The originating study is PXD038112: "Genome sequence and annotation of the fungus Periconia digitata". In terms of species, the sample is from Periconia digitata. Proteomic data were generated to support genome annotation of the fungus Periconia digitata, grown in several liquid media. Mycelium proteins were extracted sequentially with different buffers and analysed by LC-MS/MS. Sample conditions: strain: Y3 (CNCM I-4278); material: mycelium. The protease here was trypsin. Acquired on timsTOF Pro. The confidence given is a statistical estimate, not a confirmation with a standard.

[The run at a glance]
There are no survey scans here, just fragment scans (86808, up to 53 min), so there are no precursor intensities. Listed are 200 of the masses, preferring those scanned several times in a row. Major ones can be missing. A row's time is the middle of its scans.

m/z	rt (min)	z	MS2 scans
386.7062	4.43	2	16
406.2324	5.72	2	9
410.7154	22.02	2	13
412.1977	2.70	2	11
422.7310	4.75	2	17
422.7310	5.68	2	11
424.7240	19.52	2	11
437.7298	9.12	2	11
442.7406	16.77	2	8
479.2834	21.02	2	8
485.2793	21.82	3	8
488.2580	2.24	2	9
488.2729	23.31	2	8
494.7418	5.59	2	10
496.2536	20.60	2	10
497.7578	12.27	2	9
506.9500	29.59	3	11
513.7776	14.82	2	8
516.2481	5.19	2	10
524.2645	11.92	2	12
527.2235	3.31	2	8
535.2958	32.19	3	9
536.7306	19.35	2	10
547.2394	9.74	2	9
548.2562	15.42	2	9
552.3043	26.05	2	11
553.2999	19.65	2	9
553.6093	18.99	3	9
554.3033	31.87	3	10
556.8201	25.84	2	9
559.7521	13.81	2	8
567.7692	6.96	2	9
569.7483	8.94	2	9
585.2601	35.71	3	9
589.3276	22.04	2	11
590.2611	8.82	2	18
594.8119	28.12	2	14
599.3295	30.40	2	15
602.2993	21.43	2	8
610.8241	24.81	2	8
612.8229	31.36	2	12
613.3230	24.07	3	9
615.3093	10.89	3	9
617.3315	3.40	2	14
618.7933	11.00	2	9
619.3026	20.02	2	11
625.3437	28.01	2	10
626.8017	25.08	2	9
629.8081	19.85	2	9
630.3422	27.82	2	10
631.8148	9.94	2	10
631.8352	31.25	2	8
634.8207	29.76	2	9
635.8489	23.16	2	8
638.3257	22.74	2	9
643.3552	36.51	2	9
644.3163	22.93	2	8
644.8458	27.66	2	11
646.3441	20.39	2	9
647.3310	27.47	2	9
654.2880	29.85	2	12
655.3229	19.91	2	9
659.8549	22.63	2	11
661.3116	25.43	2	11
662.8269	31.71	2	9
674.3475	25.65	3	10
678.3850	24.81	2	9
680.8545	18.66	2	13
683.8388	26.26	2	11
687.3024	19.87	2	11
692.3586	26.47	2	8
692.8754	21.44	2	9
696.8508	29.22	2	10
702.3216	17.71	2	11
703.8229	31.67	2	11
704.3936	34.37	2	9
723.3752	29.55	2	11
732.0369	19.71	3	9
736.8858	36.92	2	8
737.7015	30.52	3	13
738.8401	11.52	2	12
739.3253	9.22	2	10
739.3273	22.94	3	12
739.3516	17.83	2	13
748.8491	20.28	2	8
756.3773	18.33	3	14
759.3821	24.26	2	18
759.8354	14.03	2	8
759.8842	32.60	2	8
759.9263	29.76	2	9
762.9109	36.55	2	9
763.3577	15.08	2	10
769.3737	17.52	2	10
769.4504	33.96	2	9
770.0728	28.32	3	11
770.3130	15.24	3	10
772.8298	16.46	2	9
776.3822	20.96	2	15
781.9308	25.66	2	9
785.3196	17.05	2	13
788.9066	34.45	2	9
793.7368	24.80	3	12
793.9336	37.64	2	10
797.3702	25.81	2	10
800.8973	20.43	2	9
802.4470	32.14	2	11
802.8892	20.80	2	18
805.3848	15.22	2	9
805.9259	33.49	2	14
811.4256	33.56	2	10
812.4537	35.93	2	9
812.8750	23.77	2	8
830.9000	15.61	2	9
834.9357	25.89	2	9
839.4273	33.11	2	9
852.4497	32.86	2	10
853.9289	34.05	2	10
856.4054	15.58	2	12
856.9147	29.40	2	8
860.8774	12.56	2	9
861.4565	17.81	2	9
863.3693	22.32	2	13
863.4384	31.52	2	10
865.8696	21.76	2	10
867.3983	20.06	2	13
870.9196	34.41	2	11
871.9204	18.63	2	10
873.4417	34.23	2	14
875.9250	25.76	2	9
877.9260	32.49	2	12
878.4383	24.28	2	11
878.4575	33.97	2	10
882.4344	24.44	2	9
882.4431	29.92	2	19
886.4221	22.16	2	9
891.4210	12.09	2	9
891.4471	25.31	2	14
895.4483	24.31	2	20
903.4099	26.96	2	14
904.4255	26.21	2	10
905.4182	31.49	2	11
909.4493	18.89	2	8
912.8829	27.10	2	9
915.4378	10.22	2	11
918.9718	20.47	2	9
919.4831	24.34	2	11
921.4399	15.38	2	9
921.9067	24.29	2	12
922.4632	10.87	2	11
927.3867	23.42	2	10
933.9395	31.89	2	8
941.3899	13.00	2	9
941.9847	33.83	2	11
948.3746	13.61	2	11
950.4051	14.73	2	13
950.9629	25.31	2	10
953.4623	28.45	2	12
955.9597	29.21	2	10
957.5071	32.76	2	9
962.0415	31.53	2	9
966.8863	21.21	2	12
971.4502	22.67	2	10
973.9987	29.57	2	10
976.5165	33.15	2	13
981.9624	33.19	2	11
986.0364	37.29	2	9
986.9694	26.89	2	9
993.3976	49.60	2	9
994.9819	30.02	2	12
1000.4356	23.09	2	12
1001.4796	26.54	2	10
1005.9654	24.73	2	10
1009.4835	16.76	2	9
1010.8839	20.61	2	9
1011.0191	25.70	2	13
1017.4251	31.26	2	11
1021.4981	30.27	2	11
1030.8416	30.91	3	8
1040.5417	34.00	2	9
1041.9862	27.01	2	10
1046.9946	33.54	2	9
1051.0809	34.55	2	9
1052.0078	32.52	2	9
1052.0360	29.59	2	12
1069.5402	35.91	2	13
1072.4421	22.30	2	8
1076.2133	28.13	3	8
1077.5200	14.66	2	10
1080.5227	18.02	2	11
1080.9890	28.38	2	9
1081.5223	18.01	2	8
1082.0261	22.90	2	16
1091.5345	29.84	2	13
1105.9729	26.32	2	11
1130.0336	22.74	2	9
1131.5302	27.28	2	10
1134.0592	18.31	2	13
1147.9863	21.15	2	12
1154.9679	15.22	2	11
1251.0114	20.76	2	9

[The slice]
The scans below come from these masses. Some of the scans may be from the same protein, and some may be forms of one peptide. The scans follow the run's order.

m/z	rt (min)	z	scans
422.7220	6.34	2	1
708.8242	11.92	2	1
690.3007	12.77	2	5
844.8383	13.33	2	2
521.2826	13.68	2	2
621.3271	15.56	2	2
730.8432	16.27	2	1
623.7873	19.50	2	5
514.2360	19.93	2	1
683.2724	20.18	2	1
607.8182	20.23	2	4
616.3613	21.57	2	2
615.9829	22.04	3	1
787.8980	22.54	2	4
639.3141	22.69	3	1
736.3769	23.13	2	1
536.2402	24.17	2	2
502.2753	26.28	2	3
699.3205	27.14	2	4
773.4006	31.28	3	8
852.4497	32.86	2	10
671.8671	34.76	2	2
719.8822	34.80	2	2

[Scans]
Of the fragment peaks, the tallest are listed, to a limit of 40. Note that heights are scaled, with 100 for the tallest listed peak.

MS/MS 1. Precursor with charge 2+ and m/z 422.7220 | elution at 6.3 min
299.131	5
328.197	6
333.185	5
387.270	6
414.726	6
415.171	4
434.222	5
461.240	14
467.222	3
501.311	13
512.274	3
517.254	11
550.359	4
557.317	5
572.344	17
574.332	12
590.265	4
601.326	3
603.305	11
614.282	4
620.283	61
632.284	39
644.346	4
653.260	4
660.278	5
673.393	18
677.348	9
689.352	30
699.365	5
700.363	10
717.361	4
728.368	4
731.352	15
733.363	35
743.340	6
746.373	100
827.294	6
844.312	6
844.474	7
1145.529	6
Suggested sequence: unknown

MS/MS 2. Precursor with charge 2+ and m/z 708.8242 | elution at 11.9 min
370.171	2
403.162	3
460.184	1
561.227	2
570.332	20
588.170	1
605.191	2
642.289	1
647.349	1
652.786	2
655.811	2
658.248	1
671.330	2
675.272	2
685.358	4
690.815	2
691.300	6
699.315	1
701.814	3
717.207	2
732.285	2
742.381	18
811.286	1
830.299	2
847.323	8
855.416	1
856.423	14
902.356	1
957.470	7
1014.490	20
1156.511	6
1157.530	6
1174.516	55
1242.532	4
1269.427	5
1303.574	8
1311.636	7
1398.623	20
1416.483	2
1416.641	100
Suggested sequence: IEC[Carbamidomethyl]GTNGDPNAIR [secure]
From: Histone deacetylase interacting domain-containing protein (PDIGIT_LOCUS4521, A0A9W4XSS8)
Annotation: y5 570.332, y6 +D 685.358, y7 +G 742.381, y8 +N 856.423, y9 +T 957.470, y10 +G 1014.490, y11 +C[Carbamidomethyl] 1174.516, y12 +E 1303.574, b3 +IEC[Carbamidomethyl] 403.162, b4 +G 460.184, b5 +T 561.227, b6 +N 675.272, b8 +GD 847.323, b12 1242.532, y11-H2O 1156.511, b6-NH3 658.248, b8-NH3 830.299, prec 1416.641

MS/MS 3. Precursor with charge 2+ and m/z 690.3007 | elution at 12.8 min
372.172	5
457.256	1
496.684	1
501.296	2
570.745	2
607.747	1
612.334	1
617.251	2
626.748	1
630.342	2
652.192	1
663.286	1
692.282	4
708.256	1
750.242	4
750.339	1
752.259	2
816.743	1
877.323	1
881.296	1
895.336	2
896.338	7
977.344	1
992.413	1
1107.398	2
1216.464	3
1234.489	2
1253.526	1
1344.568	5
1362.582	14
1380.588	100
Suggested sequence: no confident match

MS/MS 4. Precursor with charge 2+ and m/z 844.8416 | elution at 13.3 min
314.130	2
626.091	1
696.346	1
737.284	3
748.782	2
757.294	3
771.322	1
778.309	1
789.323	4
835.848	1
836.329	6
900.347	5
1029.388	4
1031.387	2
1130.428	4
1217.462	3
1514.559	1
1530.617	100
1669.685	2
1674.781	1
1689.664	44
Suggested sequence: none found

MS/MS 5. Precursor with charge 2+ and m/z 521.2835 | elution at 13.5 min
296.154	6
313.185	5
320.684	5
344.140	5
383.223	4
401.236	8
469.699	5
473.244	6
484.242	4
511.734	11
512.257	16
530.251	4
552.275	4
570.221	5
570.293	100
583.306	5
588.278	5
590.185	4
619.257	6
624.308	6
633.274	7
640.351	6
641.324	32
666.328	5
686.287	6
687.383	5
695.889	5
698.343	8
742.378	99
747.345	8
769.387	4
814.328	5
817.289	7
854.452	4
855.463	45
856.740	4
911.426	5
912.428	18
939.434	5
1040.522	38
Suggested sequence: SVITAPGGPSR [secure]
From: ABM domain-containing protein (PDIGIT_LOCUS3243, A0A9W4U6A2)
Annotation: y5 473.244, y6 +P 570.293, y7 +A 641.324, y8 +T 742.378, y9 +I 855.463, b4 401.236, y6-H2O 552.275, y7-NH3 624.308, b4-H2O 383.223

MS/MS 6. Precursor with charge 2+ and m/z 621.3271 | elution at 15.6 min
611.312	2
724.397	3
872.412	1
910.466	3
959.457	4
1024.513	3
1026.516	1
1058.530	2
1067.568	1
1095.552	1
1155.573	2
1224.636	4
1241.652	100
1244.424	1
Suggested sequence: VERPEIWNAK [probable]
From: Branched-chain amino acid aminotransferase II (PDIGIT_LOCUS14873, A0A9W4XS83)
Annotation: b5 611.312, b6 +I 724.397, b7 +W 910.466, b8 +N 1024.513, b9 +A 1095.552, prec 1241.652

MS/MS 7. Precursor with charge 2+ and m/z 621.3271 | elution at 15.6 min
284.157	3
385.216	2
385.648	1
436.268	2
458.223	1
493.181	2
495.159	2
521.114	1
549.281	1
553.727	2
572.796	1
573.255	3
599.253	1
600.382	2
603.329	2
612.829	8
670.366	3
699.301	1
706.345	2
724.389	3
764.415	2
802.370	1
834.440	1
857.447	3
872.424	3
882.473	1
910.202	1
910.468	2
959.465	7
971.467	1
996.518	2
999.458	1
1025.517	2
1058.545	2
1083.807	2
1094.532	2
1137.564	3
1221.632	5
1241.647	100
Suggested sequence: VERPEIWNAK [probable]
From: Branched-chain amino acid aminotransferase II (PDIGIT_LOCUS14873, A0A9W4XS83)
Annotation: y7 857.447, b3 +VER 385.216, b6 +PEI 724.389, b7 +W 910.468, y8-NH3 996.518, prec-NH3(2+) 612.829

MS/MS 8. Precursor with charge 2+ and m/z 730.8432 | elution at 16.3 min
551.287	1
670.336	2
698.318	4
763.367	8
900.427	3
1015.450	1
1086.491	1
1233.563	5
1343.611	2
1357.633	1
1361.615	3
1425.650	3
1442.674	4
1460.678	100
Suggested sequence: VQFADHPDVYNR [secure]
From: Histone deacetylase interacting domain-containing protein (PDIGIT_LOCUS4521, A0A9W4XSS8)
Annotation: y4 551.287, y6 +PD 763.367, y7 +H 900.427, y8 +D 1015.450, y9 +A 1086.491, y10 +F 1233.563, y11 +Q 1361.615, b6 698.318, y11-H2O 1343.611, prec 1460.678

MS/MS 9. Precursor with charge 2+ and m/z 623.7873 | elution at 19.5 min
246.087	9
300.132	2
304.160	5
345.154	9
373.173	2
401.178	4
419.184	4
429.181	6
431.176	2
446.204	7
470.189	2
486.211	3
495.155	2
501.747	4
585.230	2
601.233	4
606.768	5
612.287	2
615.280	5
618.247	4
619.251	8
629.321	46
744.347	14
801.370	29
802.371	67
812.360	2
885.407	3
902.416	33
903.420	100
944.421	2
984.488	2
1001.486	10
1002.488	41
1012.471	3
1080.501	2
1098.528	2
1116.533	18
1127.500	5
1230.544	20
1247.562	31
Suggested sequence: no confident match

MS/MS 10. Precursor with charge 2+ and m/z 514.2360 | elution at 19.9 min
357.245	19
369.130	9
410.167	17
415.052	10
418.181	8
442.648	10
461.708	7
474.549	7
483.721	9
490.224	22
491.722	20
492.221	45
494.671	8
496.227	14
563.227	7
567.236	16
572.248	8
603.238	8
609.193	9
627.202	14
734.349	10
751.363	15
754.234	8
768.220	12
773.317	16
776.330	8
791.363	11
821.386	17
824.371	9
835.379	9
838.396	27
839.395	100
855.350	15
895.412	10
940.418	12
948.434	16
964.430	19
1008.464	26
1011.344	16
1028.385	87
Suggested sequence: not identified

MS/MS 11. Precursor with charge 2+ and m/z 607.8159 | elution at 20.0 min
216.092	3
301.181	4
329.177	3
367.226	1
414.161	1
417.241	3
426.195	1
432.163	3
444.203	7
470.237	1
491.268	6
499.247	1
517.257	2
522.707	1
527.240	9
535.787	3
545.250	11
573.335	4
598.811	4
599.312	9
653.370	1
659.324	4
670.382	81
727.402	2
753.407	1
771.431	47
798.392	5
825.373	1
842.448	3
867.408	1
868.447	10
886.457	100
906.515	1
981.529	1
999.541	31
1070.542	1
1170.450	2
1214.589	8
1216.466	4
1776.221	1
Suggested sequence: SGAIDTPGVIER [secure]
From: Histone deacetylase interacting domain-containing protein (PDIGIT_LOCUS4521, A0A9W4XSS8)
Annotation: y3 +IER 417.241, y5 +GV 573.335, y6 +P 670.382, y7 +T 771.431, y8 +D 886.457, y9 +I 999.541, y10(2+) +A 535.787, b3 +SGA 216.092, b4 +I 329.177, b5 +D 444.203, b6 +T 545.250, b9 +PGV 798.392, y7-H2O 753.407, y8-H2O 868.447, y9-H2O 981.529, y9-H2O(2+) 491.268, b5-H2O 426.195, b6-H2O 527.240, a6 517.257, prec-H2O(2+) 598.811, prec-NH3(2+) 599.312

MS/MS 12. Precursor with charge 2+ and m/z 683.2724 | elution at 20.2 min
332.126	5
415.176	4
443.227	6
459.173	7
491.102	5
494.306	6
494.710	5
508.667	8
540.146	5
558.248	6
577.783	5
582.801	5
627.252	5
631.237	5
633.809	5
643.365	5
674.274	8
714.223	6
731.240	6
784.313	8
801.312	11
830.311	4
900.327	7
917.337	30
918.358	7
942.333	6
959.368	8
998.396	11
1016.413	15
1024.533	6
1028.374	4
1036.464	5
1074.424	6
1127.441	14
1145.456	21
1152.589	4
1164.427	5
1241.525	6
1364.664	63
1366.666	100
Suggested sequence: SVQQDDEDVEMA [probable]
From: Histone deacetylase interacting domain-containing protein (PDIGIT_LOCUS4521, A0A9W4XSS8)
Annotation: b4 443.227, b5 +D 558.248, b8 +DED 917.337, b9 +V 1016.413, b10 +E 1145.456, y3-H2O 332.126, b7-H2O 784.313, b8-NH3 900.327, b9-H2O 998.396, b10-H2O 1127.441, prec-H2O(2+) 674.274, int DEDV 459.173

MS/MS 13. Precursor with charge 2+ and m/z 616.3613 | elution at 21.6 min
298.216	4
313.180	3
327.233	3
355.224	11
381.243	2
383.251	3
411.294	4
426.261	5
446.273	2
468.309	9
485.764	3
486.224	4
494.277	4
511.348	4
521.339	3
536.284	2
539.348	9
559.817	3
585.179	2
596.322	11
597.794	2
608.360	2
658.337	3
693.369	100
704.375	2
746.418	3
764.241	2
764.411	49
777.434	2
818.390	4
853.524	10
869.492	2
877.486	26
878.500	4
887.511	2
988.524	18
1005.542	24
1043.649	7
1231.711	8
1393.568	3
Suggested sequence: none found

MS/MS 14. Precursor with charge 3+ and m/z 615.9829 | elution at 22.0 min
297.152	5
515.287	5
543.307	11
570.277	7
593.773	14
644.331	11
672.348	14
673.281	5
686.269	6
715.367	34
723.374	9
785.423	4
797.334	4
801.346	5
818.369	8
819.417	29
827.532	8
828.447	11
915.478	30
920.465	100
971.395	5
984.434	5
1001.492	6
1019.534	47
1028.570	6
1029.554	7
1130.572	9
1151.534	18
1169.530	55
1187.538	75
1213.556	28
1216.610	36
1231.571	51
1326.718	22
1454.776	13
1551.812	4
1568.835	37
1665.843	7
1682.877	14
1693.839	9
Suggested sequence: YNNQGLQISIAEDRPK [secure]
From: RRM domain-containing protein (PDIGIT_LOCUS998, A0A9W4XGS9)
Annotation: y4 515.287, y5 +E 644.331, y6 +A 715.367, y7 +I 828.447, y8 +S 915.478, y9 +I 1028.570, y12 +GLQ 1326.718, y13 +Q 1454.776, y14 +N 1568.835, y15 +N 1682.877, b7 818.369, y14-NH3 1551.812, y15-NH3 1665.843, b6-NH3 673.281, b7-NH3 801.346

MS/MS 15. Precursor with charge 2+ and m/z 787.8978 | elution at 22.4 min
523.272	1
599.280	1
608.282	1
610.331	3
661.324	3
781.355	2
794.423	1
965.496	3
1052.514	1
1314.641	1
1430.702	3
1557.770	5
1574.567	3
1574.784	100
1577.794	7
Suggested sequence: GPVEFNHAISYVNK [probable]
From: Histone deacetylase interacting domain-containing protein (PDIGIT_LOCUS4521, A0A9W4XSS8)
Annotation: y5 610.331, y7 +AI 794.423, y9(2+) +NH 523.272, y11(2+) +EF 661.324, b7 781.355, b9 +AI 965.496, b10 +S 1052.514, b11(2+) +Y 608.282, b12 +V 1314.641, b11-H2O(2+) 599.280, prec 1574.784

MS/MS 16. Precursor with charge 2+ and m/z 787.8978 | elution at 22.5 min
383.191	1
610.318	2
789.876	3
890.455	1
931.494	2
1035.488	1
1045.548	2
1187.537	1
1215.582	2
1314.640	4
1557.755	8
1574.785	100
Suggested sequence: GPVEFNHAISYVNK [probable]
From: Histone deacetylase interacting domain-containing protein (PDIGIT_LOCUS4521, A0A9W4XSS8)
Annotation: y5 610.318, y8 +HAI 931.494, y9 +N 1045.548, b4 383.191, b11 1215.582, b12 +V 1314.640, b10-NH3 1035.488, prec 1574.785

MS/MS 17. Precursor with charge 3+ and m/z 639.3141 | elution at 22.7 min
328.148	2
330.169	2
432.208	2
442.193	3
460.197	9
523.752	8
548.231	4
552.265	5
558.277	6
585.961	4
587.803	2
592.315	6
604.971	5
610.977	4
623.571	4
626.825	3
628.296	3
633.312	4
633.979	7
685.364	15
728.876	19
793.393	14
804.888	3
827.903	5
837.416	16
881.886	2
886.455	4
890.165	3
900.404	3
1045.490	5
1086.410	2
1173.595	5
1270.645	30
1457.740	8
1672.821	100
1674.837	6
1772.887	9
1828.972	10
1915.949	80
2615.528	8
Suggested sequence: SGVSESVPKPDEELESVK [probable]
From: Histone deacetylase interacting domain-containing protein (PDIGIT_LOCUS4521, A0A9W4XSS8)
Annotation: y9 1045.490, y10 +K 1173.595, y11 +P 1270.645, y12(2+) +V 685.364, y13(2+) +S 728.876, y14(2+) +E 793.393, y15 +S 1672.821, y15(3+) 558.277, y16(2+) +V 886.455, b5 460.197, y11-H2O(2+) 626.825, y15-H2O(2+) 827.903, b5-H2O 442.193, b7-H2O 628.296, a5 432.208, prec-H2O(3+) 633.312, prec 1915.949

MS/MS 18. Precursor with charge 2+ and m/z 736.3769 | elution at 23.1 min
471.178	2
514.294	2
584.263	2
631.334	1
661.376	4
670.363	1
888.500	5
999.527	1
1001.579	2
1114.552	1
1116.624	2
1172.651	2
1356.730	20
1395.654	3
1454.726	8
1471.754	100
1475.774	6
Suggested sequence: DPSGNINIFRPNK [secure]
From: Branched-chain amino acid aminotransferase II (PDIGIT_LOCUS14873, A0A9W4XS83)
Annotation: y5 661.376, y7 +NI 888.500, y8 +I 1001.579, y10 +GN 1172.651, y12 +PS 1356.730, b5 471.178, b6 +I 584.263, b10 1114.552, y12-NH3(2+) 670.363, prec 1471.754

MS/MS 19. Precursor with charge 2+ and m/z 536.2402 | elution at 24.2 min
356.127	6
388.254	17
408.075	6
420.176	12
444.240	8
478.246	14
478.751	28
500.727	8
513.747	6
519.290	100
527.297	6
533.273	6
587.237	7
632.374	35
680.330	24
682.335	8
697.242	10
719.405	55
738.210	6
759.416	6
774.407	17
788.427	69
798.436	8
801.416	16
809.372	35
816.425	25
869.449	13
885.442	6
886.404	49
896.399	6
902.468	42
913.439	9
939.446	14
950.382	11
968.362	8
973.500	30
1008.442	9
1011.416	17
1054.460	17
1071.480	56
Suggested sequence: DFEAAESFR [uncertain]
From: RRM domain-containing protein (PDIGIT_LOCUS998, A0A9W4XGS9), if the peptide is right
Annotation: y6 680.330, y7 +E 809.372, prec 1071.480

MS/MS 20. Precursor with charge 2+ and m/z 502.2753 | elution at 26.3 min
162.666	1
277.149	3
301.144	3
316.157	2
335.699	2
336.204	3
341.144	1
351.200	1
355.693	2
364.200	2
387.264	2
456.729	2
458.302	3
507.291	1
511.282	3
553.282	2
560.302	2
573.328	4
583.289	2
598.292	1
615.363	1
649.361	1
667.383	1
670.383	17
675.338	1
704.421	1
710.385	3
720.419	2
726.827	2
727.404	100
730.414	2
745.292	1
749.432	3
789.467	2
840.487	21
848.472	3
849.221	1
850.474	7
Suggested sequence: not identified

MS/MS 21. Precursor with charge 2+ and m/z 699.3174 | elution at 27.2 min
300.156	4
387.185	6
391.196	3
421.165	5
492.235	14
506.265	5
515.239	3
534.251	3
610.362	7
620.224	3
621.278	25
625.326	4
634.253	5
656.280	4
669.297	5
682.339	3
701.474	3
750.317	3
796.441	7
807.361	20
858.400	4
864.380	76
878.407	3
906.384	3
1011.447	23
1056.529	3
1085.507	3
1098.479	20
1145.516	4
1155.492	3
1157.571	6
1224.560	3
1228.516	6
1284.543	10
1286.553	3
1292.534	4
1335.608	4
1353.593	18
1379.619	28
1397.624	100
Suggested sequence: IGESFGWETESR [secure]
From: Branched-chain amino acid aminotransferase II (PDIGIT_LOCUS14873, A0A9W4XS83)
Annotation: y3 +ESR 391.196, y4 +T 492.235, y5 +E 621.278, y6 +W 807.361, y7 +G 864.380, y8 +F 1011.447, y9 +S 1098.479, y11 +GE 1284.543, b3 +IGE 300.156, b4 +S 387.185, b5 +F 534.251, b8 +GWE 906.384, y11-NH3(2+) 634.253, prec 1397.624

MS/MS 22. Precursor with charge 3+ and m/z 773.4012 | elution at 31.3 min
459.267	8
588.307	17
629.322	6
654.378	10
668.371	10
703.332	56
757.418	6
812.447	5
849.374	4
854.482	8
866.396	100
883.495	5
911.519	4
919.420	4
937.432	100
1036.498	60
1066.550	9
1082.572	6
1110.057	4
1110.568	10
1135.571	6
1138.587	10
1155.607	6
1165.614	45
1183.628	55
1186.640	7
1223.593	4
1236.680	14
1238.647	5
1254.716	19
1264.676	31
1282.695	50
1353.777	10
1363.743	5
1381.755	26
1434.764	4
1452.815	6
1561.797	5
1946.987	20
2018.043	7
Suggested sequence: unidentified

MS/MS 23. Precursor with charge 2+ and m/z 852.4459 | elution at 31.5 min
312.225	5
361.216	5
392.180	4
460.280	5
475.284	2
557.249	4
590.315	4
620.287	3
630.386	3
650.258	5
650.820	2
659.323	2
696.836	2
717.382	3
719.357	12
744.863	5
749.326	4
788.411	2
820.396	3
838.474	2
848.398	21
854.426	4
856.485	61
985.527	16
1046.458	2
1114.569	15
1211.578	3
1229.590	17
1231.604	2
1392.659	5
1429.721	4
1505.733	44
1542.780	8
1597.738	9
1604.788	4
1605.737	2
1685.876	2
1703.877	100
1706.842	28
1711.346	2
Suggested sequence: VVLYDEEPEGIVSVR [secure]
From: RRM domain-containing protein (PDIGIT_LOCUS998, A0A9W4XGS9)
Annotation: y3 +SVR 361.216, y4 +V 460.280, y6 +GI 630.386, y8 +PE 856.485, y9 +E 985.527, y10 +E 1114.569, y11 +D 1229.590, y12 +Y 1392.659, y12(2+) 696.836, y13 +L 1505.733, y14 +V 1604.788, b3 +VVL 312.225, b4 +Y 475.284, b5 +D 590.315, b6 +E 719.357, b7 +E 848.398, y8-H2O 838.474, y11-H2O 1211.578, y13-NH3(2+) 744.863, prec 1703.877, int LYD 392.180

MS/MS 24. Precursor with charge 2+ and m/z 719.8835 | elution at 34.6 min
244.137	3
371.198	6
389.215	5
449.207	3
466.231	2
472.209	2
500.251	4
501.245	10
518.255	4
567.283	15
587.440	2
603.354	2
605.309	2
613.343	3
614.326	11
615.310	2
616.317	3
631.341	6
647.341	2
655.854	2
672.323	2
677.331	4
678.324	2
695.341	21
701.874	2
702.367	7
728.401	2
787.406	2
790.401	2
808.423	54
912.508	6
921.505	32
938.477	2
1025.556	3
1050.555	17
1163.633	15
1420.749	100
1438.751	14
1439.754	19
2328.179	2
Suggested sequence: QFLEILQTYQR [secure]
From: Histone deacetylase interacting domain-containing protein (PDIGIT_LOCUS4521, A0A9W4XSS8)
Annotation: y4 567.283, y5 +Q 695.341, y6 +L 808.423, y7 +I 921.505, y8 +E 1050.555, y9 +L 1163.633, y10(2+) +F 655.854, b3 +QFL 389.215, b4 +E 518.255, b5 +I 631.341, y3-NH3 449.207, y5-H2O 677.331, y10-NH3(2+) 647.341, b4-H2O 500.251, prec 1438.751, prec M+1 1439.754

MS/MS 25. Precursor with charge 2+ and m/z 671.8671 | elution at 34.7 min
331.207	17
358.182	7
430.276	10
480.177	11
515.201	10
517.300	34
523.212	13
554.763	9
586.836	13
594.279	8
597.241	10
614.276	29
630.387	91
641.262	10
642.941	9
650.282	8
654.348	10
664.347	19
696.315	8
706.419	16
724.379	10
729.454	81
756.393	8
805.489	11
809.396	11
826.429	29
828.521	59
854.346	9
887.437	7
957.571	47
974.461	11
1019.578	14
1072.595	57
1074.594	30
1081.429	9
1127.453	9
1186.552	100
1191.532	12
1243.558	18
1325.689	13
Suggested sequence: GNVDEVVLSVVGR [secure]
From: Choline transport protein (PDIGIT_LOCUS1495, A0A9W4XKJ1)
Annotation: y3 +VGR 331.207, y4 +V 430.276, y5 +S 517.300, y6 +L 630.387, y7 +V 729.454, y8 +V 828.521, y9 +E 957.571, y10 +D 1072.595, b5 515.201, b6 +V 614.276, b8 +VL 826.429, b6-NH3 597.241, b7-NH3 696.315, b8-NH3 809.396

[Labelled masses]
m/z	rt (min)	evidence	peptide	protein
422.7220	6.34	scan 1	unlabelled	-
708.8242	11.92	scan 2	IEC[Carbamidomethyl]GTNGDPNAIR	Histone deacetylase interacting domain-containing protein (A0A9W4XSS8)
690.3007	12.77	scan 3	unlabelled	-
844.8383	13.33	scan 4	unlabelled	-
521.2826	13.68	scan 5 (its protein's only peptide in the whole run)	SVITAPGGPSR	ABM domain-containing protein (A0A9W4U6A2) (rests on one peptide)
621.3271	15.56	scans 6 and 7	VERPEIWNAK	Branched-chain amino acid aminotransferase II (A0A9W4XS83)
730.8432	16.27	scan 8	VQFADHPDVYNR	Histone deacetylase interacting domain-containing protein (A0A9W4XSS8)
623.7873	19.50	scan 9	unlabelled	-
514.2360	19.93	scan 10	unlabelled	-
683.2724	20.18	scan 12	SVQQDDEDVEMA	Histone deacetylase interacting domain-containing protein (A0A9W4XSS8)
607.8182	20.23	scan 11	SGAIDTPGVIER	Histone deacetylase interacting domain-containing protein (A0A9W4XSS8)
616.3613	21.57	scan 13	unlabelled	-
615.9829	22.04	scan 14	YNNQGLQISIAEDRPK	RRM domain-containing protein (A0A9W4XGS9)
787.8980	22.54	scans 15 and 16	GPVEFNHAISYVNK	Histone deacetylase interacting domain-containing protein (A0A9W4XSS8)
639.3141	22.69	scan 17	SGVSESVPKPDEELESVK	Histone deacetylase interacting domain-containing protein (A0A9W4XSS8)
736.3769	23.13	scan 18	DPSGNINIFRPNK	Branched-chain amino acid aminotransferase II (A0A9W4XS83)
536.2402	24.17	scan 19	DFEAAESFR (only a guess)	RRM domain-containing protein (A0A9W4XGS9), if the peptide is right
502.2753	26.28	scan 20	unlabelled	-
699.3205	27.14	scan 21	IGESFGWETESR	Branched-chain amino acid aminotransferase II (A0A9W4XS83)
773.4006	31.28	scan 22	unlabelled	-
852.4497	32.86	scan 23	VVLYDEEPEGIVSVR	RRM domain-containing protein (A0A9W4XGS9)
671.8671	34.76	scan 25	GNVDEVVLSVVGR	Choline transport protein (A0A9W4XKJ1)
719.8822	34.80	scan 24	QFLEILQTYQR	Histone deacetylase interacting domain-containing protein (A0A9W4XSS8)

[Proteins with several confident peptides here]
- Scans 2, 8, 11, 12, 15, 16, 17 and 24: 7 peptides of Histone deacetylase interacting domain-containing protein (PDIGIT_LOCUS4521, A0A9W4XSS8). These scans cover residues 316-327, 337-348, 373-385, 555-568, 582-592, 1541-1558 and 1600-1611 of its 1613 residues.
- Scans 6, 7, 18 and 21: 3 peptides of Branched-chain amino acid aminotransferase II (PDIGIT_LOCUS14873, A0A9W4XS83). These scans cover residues 74-86, 265-276 and 350-359 of its 372 residues.
- Scans 14 and 23: 2 peptides of RRM domain-containing protein (PDIGIT_LOCUS998, A0A9W4XGS9). These scans cover residues 425-439 and 458-473 of its 506 residues. Scan 19 may belong here too.